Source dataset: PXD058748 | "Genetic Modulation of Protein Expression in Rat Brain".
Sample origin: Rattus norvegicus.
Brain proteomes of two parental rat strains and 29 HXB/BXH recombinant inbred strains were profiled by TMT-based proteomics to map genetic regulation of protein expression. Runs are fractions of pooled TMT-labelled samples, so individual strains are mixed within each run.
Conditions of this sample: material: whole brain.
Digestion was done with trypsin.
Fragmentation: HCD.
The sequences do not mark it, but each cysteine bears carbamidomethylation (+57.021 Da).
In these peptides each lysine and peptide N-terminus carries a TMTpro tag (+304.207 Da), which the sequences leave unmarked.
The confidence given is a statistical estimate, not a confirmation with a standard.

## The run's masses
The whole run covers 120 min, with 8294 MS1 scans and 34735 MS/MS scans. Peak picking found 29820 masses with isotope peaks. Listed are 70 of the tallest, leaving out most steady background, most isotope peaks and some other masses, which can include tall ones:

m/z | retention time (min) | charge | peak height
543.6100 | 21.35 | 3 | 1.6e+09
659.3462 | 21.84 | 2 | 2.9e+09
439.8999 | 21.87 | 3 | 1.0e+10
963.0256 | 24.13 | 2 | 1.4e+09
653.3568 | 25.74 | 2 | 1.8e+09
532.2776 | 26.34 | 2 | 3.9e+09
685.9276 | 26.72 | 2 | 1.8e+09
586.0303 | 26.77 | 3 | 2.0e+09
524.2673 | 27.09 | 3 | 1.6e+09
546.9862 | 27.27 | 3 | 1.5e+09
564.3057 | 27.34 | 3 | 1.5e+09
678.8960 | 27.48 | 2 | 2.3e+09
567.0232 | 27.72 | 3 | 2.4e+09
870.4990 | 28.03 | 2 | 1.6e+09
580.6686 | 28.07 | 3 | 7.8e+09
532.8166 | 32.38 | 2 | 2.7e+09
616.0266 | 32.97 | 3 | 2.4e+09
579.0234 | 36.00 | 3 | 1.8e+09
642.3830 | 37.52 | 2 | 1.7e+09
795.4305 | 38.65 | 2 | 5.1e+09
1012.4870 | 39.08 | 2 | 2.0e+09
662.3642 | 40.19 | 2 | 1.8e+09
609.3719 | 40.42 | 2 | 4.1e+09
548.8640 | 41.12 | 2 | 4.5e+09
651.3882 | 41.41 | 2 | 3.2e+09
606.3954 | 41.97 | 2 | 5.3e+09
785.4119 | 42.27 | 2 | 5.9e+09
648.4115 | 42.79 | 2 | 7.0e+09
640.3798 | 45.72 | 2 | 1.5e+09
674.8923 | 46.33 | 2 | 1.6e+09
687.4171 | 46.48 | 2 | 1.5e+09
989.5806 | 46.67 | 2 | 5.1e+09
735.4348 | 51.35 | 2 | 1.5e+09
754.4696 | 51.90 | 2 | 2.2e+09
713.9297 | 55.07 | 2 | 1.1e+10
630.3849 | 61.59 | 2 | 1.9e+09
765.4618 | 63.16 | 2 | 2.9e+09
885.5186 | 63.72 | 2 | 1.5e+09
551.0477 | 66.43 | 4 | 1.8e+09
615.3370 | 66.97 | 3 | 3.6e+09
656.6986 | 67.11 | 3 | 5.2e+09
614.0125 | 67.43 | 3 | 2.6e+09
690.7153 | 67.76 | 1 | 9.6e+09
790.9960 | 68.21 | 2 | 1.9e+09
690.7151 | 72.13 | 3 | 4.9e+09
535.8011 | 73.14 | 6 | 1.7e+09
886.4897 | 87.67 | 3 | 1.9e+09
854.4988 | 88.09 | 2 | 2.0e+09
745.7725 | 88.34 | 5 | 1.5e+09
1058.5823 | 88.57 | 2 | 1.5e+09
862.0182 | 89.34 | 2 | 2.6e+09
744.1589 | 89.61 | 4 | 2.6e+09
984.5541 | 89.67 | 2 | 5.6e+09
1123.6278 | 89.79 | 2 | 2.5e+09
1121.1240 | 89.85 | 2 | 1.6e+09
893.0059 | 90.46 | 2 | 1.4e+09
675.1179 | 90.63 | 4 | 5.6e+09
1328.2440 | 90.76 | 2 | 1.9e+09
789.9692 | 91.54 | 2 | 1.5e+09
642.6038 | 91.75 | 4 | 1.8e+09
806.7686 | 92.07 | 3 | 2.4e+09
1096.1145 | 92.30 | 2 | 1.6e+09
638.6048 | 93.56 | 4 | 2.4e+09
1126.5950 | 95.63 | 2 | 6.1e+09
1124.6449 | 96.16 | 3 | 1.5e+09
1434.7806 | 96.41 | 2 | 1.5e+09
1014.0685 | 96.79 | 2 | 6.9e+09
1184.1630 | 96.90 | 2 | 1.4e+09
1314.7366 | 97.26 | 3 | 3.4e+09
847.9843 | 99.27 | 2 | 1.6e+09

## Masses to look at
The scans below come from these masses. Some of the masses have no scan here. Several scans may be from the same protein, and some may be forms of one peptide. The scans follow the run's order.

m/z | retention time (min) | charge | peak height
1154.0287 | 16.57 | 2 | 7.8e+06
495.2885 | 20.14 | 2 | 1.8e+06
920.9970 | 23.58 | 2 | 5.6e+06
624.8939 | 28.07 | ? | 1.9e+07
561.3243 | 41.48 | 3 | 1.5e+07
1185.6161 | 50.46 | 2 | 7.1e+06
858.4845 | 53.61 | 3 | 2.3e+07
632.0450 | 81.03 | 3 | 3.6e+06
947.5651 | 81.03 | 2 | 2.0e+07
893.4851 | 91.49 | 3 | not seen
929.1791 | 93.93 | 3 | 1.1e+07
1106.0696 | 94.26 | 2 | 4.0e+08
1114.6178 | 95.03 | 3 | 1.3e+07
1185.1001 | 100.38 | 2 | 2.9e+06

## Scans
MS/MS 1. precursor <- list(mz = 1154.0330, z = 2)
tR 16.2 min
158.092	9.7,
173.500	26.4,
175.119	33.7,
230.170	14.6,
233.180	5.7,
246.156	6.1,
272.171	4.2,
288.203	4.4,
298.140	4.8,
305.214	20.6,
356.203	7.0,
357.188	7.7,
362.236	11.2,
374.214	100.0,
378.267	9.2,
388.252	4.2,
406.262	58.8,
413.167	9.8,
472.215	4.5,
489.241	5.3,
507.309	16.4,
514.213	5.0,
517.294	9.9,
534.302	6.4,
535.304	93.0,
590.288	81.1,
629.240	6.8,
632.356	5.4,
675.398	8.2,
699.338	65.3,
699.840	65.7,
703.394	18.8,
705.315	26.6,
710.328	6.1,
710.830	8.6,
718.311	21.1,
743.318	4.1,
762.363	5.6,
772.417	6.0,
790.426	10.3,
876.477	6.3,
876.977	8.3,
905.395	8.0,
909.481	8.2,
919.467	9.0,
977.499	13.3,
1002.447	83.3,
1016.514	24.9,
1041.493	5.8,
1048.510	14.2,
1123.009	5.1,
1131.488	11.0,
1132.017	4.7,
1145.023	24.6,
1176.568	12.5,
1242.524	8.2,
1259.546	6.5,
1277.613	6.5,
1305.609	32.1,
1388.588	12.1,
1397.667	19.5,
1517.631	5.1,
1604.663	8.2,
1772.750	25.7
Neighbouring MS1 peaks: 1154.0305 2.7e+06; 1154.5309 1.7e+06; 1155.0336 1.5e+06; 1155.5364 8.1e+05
Possible identities:
1) TEPASEEQEPAEDTDQAR (prob. 0.99)
Annotated peaks: y1 175.119 | y2 246.156 | y3 374.214 | y4 489.241 | y5 590.288 | y6 705.315 | y8 905.395 | y9 1002.447 | y10 1131.488 | y11 1259.546 | y12 1388.588 | y13 1517.631 | y14 1604.663 | y16 1772.750 | b1 406.262 | b2 535.304 | b3 632.356 | b4 703.394 | b5 790.426 | b6 919.467 | b7 1048.510 | b8 1176.568 | b9 1305.609 | y1-NH3 158.092 | y3-H2O 356.203 | y3-NH3 357.188 | y4-NH3 472.215 | y11-NH3 1242.524 | b2-H2O 517.294 | b5-H2O 772.417 | a1 378.267 | a2 507.309 | a4 675.398 | a9 1277.613 | precursor-H2O^2+ 1145.023 | int EPA 298.140 | int PAED 413.167 | int PASEE 514.213 | int PAEDTD 629.240 | tag ion 305.214

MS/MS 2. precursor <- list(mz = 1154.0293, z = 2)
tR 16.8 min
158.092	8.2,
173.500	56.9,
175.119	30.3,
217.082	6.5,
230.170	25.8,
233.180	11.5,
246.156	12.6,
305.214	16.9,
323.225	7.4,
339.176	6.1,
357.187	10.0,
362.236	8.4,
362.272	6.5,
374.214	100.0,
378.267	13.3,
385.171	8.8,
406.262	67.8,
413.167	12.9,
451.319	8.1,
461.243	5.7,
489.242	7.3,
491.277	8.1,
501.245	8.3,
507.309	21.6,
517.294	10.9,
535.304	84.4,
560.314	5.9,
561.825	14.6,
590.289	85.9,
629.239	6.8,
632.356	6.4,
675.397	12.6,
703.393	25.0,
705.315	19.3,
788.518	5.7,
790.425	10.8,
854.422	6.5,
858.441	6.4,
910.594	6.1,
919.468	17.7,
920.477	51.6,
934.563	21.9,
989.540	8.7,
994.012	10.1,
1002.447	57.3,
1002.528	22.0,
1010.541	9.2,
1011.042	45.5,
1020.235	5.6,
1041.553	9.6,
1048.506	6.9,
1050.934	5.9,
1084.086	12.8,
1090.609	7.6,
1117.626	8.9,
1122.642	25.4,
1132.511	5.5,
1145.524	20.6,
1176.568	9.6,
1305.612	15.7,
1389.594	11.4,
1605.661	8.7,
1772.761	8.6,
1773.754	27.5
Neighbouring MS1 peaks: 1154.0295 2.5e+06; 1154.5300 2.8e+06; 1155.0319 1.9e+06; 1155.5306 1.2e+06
Same precursor as scan 1. Shared peaks include scan 1's y1, y2, y3, y4, y5, y6, y9 and y16.
Possible identities:
1) TEPASEEQEPAEDTDQAR (prob. 0.99)
Annotated peaks: y1 175.119 | y2 246.156 | y3 374.214 | y4 489.242 | y5 590.289 | y6 705.315 | y9 1002.447 | y16 1772.761 | b1 406.262 | b2 535.304 | b3 632.356 | b4 703.393 | b5 790.425 | b6 919.468 | b7 1048.506 | b8 1176.568 | b9 1305.612 | y1-NH3 158.092 | y3-NH3 357.187 | b2-H2O 517.294 | a1 378.267 | a2 507.309 | a4 675.397 | precursor-NH3^2+ 1145.524 | int SE 217.082 | int EPAS 385.171 | int PAED 413.167 | int PAEDTD 629.239 | tag ion 305.214

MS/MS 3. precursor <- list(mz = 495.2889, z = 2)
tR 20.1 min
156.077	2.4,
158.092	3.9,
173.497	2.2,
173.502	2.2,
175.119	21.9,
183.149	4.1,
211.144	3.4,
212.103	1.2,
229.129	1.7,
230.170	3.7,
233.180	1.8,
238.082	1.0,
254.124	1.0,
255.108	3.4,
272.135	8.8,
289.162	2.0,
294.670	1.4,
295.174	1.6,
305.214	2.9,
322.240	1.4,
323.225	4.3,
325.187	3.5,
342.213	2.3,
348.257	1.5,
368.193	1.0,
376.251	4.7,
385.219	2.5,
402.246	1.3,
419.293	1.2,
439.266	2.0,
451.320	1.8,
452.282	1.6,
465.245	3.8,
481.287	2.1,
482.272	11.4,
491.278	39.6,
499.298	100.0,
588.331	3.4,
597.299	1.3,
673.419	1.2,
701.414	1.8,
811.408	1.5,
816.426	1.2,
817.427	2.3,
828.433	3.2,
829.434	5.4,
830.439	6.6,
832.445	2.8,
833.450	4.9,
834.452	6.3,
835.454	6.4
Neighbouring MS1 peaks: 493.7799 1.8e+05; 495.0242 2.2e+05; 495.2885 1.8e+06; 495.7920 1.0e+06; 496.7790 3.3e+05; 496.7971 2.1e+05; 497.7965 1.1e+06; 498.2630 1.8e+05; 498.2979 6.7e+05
Possible identities:
1) EGPLGGR (prob. 0.45)
Annotated peaks: y1 175.119 | y3 289.162 | y4 402.246 | y5 499.298 | b2 491.278 | b3 588.331 | b4 701.414 | y1-NH3 158.092 | y3-NH3 272.135 | y4-NH3 385.219 | y5-NH3 482.272 | a4 673.419 | int PL-CO 183.149 | int PL 211.144 | int GPLG 325.187 | tag ion 305.214

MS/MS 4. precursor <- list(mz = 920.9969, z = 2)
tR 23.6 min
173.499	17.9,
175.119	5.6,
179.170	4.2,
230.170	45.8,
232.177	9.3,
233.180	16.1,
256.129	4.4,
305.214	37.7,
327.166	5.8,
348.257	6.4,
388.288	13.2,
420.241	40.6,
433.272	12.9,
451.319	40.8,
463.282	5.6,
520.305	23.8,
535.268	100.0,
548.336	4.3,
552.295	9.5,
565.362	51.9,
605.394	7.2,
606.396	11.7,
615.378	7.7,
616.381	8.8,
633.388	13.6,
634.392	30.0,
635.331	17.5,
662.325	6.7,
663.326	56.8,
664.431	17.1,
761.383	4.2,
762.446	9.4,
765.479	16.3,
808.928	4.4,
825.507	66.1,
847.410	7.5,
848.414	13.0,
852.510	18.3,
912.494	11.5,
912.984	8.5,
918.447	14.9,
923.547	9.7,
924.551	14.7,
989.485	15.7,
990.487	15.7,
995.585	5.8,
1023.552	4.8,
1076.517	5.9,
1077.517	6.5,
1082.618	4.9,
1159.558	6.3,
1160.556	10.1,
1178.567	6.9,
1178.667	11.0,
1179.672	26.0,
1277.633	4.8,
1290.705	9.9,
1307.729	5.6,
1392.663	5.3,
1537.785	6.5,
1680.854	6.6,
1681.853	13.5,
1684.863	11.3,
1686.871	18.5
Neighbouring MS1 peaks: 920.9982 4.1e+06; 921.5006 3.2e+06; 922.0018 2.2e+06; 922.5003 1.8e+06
Possible identities:
1) DDQPSAASTVNK (prob. 0.99)
Annotated peaks: y1 451.319 | y2 565.362 | y3 664.431 | y4 765.479 | y5 852.510 | y6 923.547 | y9 1178.667 | b1 420.241 | b2 535.268 | b3 663.326 | b5 847.410 | b6 918.447 | b7 989.485 | b8 1076.517 | y2-NH3 548.336 | b9-H2O 1159.558 | a3 635.331 | int PSA 256.129 | int PSAA 327.166 | tag ion 305.214 | b7 isotope 990.487 | b8 isotope 1077.517

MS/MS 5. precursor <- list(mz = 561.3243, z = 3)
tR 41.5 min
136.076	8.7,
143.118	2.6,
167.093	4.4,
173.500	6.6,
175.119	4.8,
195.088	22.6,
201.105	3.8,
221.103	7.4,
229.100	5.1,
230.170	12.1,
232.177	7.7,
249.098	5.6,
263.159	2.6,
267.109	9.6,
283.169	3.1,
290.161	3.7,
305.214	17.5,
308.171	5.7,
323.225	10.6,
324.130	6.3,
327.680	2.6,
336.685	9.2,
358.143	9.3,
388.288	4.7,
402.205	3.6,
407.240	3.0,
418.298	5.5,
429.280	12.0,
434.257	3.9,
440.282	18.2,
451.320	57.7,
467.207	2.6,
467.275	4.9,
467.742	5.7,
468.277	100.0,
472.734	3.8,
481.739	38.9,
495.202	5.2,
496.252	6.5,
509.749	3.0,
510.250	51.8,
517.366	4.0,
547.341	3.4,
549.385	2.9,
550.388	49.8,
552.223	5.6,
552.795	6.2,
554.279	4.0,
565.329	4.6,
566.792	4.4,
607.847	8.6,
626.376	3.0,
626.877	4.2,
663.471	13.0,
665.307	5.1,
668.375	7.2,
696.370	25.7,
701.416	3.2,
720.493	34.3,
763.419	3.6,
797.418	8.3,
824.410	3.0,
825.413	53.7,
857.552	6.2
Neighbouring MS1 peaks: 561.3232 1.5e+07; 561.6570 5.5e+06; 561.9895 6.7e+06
Possible identities:
1) YPMEHGIVK (prob. 0.99)
Annotated peaks: y1 451.320 | y2 550.388 | y3 663.471 | y4 720.493 | y5 857.552 | y5^2+ 429.280 | y8^2+ 607.847 | b1 468.277 | b2 565.329 | b3 696.370 | b4 825.413 | b5^2+ 481.739 | b6^2+ 510.250 | b7^2+ 566.792 | b5-H2O^2+ 472.734 | a1 440.282 | a3 668.375 | a4 797.418 | int HG-CO 167.093 | int HG 195.088 | int PM-CO 201.105 | int PM 229.100 | int EH-H2O 249.098 | int EH 267.109 | int HGI 308.171 | int EHG 324.130 | int PME 358.143 | int HGIV 407.240 | int PMEH 495.202 | int PMEHG 552.223 | int PMEHGI 665.307 | immonium Y 136.076 | tag ion 305.214

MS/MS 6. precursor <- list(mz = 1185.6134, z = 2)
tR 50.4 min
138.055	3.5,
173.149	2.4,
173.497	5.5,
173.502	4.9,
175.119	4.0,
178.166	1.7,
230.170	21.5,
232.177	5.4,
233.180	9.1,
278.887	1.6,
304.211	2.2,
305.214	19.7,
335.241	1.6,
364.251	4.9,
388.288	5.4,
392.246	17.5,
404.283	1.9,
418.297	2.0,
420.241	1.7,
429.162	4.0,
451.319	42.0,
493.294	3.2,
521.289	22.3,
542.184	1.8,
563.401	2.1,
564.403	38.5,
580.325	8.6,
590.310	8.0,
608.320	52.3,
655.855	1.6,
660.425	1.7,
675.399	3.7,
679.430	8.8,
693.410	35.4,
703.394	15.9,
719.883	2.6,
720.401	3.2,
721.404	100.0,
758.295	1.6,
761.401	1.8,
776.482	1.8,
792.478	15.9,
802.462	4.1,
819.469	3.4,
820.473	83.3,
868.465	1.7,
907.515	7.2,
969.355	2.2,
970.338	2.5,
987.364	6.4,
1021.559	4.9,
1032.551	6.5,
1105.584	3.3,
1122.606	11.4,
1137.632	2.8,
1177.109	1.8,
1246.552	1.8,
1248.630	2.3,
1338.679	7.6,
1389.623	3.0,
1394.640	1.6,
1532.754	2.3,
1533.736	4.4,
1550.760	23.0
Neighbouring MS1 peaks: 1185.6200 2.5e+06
Possible identities:
1) SESLVPDTDTNNNDLK (prob. 0.99)
Annotated peaks: y1 451.319 | y2 564.403 | y3 679.430 | y5 907.515 | y6 1021.559 | y7 1122.606 | y9 1338.679 | y11 1550.760 | b1 392.246 | b2 521.289 | b3 608.320 | b4 721.404 | b5 820.473 | b7 1032.551 | b9 1248.630 | y7-NH3 1105.584 | y11-H2O 1532.754 | y11-NH3 1533.736 | b3-H2O 590.310 | b4-H2O 703.394 | b5-H2O 802.462 | a1 364.251 | a2 493.294 | a3 580.325 | a4 693.410 | a5 792.478 | precursor-NH3^2+ 1177.109 | int PDTD 429.162 | tag ion 305.214

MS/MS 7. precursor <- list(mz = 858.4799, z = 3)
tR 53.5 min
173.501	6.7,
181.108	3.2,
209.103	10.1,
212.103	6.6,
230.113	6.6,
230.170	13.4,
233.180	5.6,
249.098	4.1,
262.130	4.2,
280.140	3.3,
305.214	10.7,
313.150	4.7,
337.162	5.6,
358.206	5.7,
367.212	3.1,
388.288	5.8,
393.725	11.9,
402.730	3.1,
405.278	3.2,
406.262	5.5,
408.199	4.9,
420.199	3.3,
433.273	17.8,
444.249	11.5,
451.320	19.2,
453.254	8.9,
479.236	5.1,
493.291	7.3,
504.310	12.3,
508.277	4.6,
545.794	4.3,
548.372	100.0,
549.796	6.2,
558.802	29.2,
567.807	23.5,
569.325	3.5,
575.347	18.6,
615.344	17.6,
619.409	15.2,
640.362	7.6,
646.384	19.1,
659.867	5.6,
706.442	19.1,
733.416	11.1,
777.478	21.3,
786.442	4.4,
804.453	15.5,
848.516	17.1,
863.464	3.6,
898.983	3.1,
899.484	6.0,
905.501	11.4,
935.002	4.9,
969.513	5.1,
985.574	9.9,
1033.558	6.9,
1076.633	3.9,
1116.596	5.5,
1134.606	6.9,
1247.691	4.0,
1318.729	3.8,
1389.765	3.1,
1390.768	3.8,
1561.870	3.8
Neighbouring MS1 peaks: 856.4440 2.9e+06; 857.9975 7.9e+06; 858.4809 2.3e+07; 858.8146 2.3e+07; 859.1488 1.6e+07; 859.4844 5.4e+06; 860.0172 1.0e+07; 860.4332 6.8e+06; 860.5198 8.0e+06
Possible identities:
1) QAAASATQTIAAAQHAASAPK (prob. 0.99)
Annotated peaks: y1 451.320 | y2 548.372 | y3 619.409 | y4 706.442 | y5 777.478 | y6 848.516 | y7 985.574 | y7^2+ 493.291 | b1 433.273 | b2 504.310 | b3 575.347 | b4 646.384 | b5 733.416 | b6 804.453 | b7 905.501 | b8 1033.558 | b9 1134.606 | b10 1247.691 | b11 1318.729 | b12 1389.765 | b15^2+ 863.464 | b16^2+ 898.983 | b6-H2O 786.442 | b9-H2O 1116.596 | a1 405.278 | int HA-CO 181.108 | int HA 209.103 | int TQ-H2O 212.103 | int TQ 230.113 | int HAA 280.140 | int AQH 337.162 | int AAQH 408.199 | int TQTI 444.249 | tag ion 305.214 | b16^2+ isotope 899.484 | b12 isotope 1390.768

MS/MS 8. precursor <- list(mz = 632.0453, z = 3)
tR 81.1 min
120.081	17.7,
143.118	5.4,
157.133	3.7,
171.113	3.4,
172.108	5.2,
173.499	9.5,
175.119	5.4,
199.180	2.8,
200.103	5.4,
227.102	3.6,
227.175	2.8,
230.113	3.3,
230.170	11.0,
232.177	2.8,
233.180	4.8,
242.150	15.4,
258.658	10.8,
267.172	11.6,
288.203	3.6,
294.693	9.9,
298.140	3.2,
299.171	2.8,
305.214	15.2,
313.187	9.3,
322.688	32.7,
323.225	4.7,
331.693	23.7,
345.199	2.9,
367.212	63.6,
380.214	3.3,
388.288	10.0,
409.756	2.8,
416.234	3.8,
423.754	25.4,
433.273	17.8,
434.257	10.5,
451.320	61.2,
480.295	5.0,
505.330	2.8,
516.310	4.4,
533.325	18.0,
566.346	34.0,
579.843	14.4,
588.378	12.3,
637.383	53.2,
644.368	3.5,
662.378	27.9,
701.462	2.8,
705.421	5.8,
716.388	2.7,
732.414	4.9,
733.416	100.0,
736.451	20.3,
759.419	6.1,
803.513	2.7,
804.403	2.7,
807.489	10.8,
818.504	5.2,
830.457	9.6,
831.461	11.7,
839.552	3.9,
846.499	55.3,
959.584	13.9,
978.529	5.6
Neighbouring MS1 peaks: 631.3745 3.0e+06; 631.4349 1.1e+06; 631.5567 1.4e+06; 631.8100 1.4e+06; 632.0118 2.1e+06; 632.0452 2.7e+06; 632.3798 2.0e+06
Possible identities:
1) QTQAILQAVADK (prob. 0.99)
Annotated peaks: y1 451.320 | y2 566.346 | y3 637.383 | y4 736.451 | y5 807.489 | b1 433.273 | b3 662.378 | b4 733.416 | b5 846.499 | b6 959.584 | b2-H2O 516.310 | b3-H2O 644.368 | b4-NH3 716.388 | a4 705.421 | a5 818.504 | int AV-CO 143.118 | int AV 171.113 | int QA-CO 172.108 | int IL-CO 199.180 | int QA 200.103 | int IL 227.175 | int TQ 230.113 | int LQ 242.150 | int QAV 299.171 | int QAI 313.187 | tag ion 305.214

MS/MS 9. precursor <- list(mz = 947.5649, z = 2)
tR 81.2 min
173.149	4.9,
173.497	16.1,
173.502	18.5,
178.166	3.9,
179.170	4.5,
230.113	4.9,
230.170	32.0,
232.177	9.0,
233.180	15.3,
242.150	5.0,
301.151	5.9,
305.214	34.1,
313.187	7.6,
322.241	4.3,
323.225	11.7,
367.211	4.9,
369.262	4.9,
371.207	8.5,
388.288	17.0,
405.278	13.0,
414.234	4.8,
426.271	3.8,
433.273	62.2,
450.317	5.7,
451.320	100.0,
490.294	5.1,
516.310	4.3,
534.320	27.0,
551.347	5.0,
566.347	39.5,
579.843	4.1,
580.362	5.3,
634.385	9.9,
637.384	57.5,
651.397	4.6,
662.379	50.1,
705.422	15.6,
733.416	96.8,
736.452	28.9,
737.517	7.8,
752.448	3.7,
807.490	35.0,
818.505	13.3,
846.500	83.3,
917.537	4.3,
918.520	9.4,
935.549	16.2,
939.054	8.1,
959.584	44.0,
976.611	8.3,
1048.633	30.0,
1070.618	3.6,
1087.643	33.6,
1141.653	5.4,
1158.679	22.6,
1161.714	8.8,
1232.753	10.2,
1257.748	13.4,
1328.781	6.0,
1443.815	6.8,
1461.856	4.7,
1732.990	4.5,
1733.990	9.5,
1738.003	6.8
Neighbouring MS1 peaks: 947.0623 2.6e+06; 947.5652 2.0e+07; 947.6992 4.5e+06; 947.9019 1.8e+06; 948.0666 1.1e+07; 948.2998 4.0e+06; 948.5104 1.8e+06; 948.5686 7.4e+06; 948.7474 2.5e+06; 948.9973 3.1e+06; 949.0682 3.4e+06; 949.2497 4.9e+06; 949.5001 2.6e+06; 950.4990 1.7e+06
The same neutral mass as scan 8, in a different charge state and at about the same time. The peaks in common include scan 8's b4, b5, b6, y1, y2, y3, y4 and y5.
Possible identities:
1) QTQAILQAVADK (prob. 0.99)
Annotated peaks: y1 451.320 | y2 566.347 | y3 637.384 | y4 736.452 | y5 807.490 | y6 935.549 | y7 1048.633 | y8 1161.714 | y9 1232.753 | y11 1461.856 | b1 433.273 | b2 534.320 | b3 662.379 | b4 733.416 | b5 846.500 | b6 959.584 | b7 1087.643 | b8 1158.679 | b9 1257.748 | b10 1328.781 | b11 1443.815 | y6-H2O 917.537 | y6-NH3 918.520 | b2-H2O 516.310 | b7-NH3 1070.618 | b8-NH3 1141.653 | a1 405.278 | a3 634.385 | a4 705.422 | a5 818.505 | precursor-NH3^2+ 939.054 | int TQ 230.113 | int LQ 242.150 | int TQA 301.151 | int QAI 313.187 | int TQAI 414.234 | int QAIL 426.271 | tag ion 305.214

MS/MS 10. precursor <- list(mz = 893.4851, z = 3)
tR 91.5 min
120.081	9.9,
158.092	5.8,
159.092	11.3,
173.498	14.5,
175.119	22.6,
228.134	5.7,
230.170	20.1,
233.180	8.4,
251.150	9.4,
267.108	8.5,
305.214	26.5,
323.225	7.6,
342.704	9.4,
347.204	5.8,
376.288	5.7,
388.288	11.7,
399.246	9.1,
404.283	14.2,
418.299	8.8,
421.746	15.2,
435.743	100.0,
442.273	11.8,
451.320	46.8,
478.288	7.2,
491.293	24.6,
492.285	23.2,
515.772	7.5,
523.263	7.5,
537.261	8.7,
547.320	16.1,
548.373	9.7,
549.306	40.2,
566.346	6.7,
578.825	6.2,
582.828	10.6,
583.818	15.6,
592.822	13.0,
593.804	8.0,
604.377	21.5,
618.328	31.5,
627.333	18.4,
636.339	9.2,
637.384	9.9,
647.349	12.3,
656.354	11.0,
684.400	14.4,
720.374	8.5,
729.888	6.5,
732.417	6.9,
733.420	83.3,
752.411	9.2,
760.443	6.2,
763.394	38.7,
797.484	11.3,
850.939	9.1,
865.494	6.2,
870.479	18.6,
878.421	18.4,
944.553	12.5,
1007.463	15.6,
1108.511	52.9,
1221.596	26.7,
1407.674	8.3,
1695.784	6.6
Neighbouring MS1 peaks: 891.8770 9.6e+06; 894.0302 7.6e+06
Possible identities:
1) HLEIFHTEFQNLLDADK (prob. 0.99)
Annotated peaks: y1 451.320 | y2 566.346 | y3 637.384 | y4 752.411 | y5 865.494 | b1 442.273 | b3 684.400 | b3^2+ 342.704 | b4 797.484 | b4^2+ 399.246 | b5 944.553 | b8^2+ 656.354 | b9^2+ 729.888 | b11^2+ 850.939 | b7-H2O^2+ 582.828 | b8-H2O^2+ 647.349 | immonium F 120.081 | tag ion 305.214

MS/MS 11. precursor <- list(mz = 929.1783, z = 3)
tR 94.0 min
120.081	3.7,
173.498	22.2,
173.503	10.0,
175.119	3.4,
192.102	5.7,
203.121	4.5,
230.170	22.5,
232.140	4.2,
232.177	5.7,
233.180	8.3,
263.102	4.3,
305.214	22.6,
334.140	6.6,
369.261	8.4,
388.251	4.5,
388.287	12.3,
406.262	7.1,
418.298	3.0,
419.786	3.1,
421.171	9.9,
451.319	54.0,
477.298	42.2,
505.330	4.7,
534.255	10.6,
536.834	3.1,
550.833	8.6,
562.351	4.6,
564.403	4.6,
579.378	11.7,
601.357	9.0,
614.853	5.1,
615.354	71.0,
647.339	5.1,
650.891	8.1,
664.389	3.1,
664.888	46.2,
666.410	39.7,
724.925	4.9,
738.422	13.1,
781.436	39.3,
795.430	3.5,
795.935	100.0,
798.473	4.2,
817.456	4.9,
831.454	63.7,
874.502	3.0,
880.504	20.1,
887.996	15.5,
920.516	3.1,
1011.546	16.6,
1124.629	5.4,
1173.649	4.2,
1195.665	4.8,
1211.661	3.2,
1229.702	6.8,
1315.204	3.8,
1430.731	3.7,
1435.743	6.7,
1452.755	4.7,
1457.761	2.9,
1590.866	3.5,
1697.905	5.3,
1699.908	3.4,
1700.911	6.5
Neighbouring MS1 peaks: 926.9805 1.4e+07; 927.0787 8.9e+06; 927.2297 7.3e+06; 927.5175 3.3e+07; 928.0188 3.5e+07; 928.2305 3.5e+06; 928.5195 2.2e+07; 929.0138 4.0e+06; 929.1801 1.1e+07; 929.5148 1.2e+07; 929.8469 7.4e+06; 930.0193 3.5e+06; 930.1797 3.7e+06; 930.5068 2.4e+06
Possible identities:
1) KTDFEVFDALMVDSQK (prob. 0.99)
Annotated peaks: y1 451.319 | y2 579.378 | y3 666.410 | y4 781.436 | y5 880.504 | y6 1011.546 | y7 1124.629 | y8 1195.665 | y10 1457.761 | b1^2+ 369.261 | b2^2+ 419.786 | b3^2+ 477.298 | b4^2+ 550.833 | b5 1229.702 | b5^2+ 615.354 | b6^2+ 664.888 | b7^2+ 738.422 | b8 1590.866 | b8^2+ 795.935 | b9^2+ 831.454 | b10^2+ 887.996 | y2-NH3 562.351 | y9-NH3^2+ 647.339 | int DF 263.102 | int FDA 334.140 | immonium F 120.081 | tag ion 305.214

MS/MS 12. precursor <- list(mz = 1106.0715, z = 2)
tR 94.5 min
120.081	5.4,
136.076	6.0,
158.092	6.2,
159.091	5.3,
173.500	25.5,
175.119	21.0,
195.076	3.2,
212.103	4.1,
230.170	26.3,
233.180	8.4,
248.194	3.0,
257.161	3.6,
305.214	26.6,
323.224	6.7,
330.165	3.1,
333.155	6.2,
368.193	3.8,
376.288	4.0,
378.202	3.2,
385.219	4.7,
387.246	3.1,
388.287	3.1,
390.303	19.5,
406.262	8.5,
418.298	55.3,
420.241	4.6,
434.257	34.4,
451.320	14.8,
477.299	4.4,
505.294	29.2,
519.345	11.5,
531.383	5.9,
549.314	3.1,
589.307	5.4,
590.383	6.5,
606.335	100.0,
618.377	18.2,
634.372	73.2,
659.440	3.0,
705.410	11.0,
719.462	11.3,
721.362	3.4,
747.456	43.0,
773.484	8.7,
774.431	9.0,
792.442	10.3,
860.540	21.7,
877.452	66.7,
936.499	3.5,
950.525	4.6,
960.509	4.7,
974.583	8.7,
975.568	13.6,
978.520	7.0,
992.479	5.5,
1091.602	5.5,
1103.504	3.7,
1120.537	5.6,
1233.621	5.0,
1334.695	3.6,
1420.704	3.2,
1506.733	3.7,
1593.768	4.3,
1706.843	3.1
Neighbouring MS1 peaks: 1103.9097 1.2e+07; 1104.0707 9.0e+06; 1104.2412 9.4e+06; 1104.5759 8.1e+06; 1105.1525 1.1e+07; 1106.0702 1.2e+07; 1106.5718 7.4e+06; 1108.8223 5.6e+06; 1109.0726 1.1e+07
Possible identities:
1) EALSSWLQDGVDGFQVR (prob. 0.99)
Annotated peaks: y1 175.119 | y4 549.314 | y5 606.335 | y6 721.362 | y8 877.452 | y9 992.479 | y10 1120.537 | y11 1233.621 | y13 1506.733 | y14 1593.768 | y15 1706.843 | b1 434.257 | b2 505.294 | b3 618.377 | b4 705.410 | b5 792.442 | b6 978.520 | b7 1091.602 | b9 1334.695 | y1-NH3 158.092 | y2-NH3 257.161 | y3-NH3 385.219 | y5-NH3 589.307 | y10-NH3 1103.504 | b5-H2O 774.431 | b6-H2O 960.509 | a1 406.262 | a2 477.299 | a3 590.383 | a6 950.525 | int GFQ 333.155 | immonium F 120.081 | immonium W 159.091 | tag ion 305.214

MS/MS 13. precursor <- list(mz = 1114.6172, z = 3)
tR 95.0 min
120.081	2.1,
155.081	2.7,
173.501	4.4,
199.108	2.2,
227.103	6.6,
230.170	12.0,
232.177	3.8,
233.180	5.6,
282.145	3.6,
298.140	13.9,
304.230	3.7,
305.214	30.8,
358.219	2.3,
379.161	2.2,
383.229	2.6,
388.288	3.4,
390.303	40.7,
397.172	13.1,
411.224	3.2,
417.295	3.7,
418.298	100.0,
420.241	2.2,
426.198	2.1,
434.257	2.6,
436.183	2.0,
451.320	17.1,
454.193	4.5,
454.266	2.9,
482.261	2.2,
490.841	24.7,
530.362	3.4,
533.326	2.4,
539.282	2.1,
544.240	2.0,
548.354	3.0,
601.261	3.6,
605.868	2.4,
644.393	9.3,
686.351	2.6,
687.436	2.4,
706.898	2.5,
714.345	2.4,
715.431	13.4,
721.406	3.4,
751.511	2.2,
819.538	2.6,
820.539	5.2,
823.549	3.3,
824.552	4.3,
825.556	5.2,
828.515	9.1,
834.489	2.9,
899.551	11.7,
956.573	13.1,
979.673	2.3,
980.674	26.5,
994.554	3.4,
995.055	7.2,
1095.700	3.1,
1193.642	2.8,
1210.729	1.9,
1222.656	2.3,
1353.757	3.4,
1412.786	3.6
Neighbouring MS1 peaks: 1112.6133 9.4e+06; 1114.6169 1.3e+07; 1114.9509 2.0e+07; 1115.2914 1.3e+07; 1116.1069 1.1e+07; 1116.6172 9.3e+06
Possible identities:
1) IPEALAGPPSDFGLFLSDDDPKK (prob. 0.99)
Annotated peaks: y1 451.320 | y3 980.674 | y3^2+ 490.841 | y4 1095.700 | y4^2+ 548.354 | y5 1210.729 | y5^2+ 605.868 | y7 1412.786 | y7^2+ 706.898 | y16^2+ 1193.642 | b1 418.298 | b3 644.393 | b4 715.431 | b5 828.515 | b6 899.551 | b7 956.573 | a1 390.303 | a4 687.436 | int GP 155.081 | int PE-CO 199.108 | int PE 227.103 | int PPS 282.145 | int PEA 298.140 | int PPSD 397.172 | int PEAL 411.224 | int PEALA 482.261 | int PK 530.362 | int PEALAG 539.282 | int PPSDF 544.240 | int PPSDFG 601.261 | immonium F 120.081 | tag ion 305.214

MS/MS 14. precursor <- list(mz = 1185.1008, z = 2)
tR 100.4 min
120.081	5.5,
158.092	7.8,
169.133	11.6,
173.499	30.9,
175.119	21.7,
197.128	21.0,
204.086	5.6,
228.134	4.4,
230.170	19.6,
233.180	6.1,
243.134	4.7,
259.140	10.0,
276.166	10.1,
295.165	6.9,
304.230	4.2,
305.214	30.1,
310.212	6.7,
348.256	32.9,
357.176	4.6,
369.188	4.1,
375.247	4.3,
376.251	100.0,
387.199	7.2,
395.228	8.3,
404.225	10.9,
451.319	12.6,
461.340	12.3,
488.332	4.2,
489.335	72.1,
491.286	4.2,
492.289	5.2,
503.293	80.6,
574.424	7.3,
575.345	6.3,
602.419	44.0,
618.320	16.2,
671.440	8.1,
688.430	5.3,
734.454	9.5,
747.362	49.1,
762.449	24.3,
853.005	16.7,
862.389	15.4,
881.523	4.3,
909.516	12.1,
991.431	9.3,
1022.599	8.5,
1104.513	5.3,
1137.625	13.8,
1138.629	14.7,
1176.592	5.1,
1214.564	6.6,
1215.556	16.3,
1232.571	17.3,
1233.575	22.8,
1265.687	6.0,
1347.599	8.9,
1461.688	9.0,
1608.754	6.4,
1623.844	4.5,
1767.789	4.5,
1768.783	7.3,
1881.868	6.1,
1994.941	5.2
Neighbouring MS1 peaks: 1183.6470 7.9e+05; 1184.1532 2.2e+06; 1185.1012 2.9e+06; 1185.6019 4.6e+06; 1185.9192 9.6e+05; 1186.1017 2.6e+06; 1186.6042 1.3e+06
Possible identities:
1) ALLCFLDQLEDEDVQTR (prob. 0.99)
Annotated peaks: y1 175.119 | y2 276.166 | y3 404.225 | y4 503.293 | y5 618.320 | y6 747.362 | y7 862.389 | y8 991.431 | y9 1104.513 | y10 1232.571 | y11 1347.599 | y14 1767.789 | b1 376.251 | b2 489.335 | b3 602.419 | b4 762.449 | b5 909.516 | b6 1022.599 | b7 1137.625 | b8 1265.687 | y1-NH3 158.092 | y2-NH3 259.140 | y3-NH3 387.199 | y10-H2O 1214.564 | y10-NH3 1215.556 | a1 348.256 | a2 461.340 | a3 574.424 | a4 734.454 | a5 881.523 | precursor-NH3^2+ 1176.592 | int VQ 228.134 | int LE 243.134 | int LDQ 357.176 | immonium F 120.081 | tag ion 305.214 | b7 isotope 1138.629 | y10 isotope 1233.575 | y14 isotope 1768.783

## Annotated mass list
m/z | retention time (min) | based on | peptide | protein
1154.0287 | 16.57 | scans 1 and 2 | TEPASEEQEPAEDTDQAR | Akap12
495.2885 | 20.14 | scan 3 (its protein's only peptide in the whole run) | EGPLGGR (only a guess) | Striatin, calmodulin binding protein 4 (Predicted), isoform CRA_b (A6J8C9), if the peptide is right (rests on one peptide)
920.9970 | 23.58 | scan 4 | DDQPSAASTVNK | Ripor1
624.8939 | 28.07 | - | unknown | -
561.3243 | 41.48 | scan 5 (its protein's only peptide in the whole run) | YPMEHGIVK | Actr1a (rests on one peptide)
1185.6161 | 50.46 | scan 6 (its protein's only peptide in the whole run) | SESLVPDTDTNNNDLK | Jcad (rests on one peptide)
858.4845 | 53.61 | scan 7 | QAAASATQTIAAAQHAASAPK | Tln1
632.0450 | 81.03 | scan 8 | QTQAILQAVADK | Akap12
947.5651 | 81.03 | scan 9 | QTQAILQAVADK | Akap12
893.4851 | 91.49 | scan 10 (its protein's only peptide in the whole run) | HLEIFHTEFQNLLDADK | Cul1 (rests on one peptide)
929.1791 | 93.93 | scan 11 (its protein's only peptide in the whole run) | KTDFEVFDALMVDSQK | Prkab1 (rests on one peptide)
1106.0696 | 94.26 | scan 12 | EALSSWLQDGVDGFQVR | Slc3a2
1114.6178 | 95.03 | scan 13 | IPEALAGPPSDFGLFLSDDDPKK | Tln1
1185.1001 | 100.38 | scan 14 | ALLCFLDQLEDEDVQTR | Ripor1

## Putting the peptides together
- Scans 1, 2, 8 and 9: 2 peptides of A-kinase anchor protein 12 (Akap12, Q5QD51). These scans cover residues 331-348 and 1017-1028 of its 1687 residues.
- Scans 4 and 14: 2 peptides of Rho family-interacting cell polarization regulator 1 (Ripor1, Q4FZU8). These scans cover residues 322-333 and 1128-1144 of its 1217 residues.
- Scans 7 and 13: 2 peptides of Talin 1 (Tln1, G3V852). These scans cover residues 36-58 and 972-992 of its 2590 residues.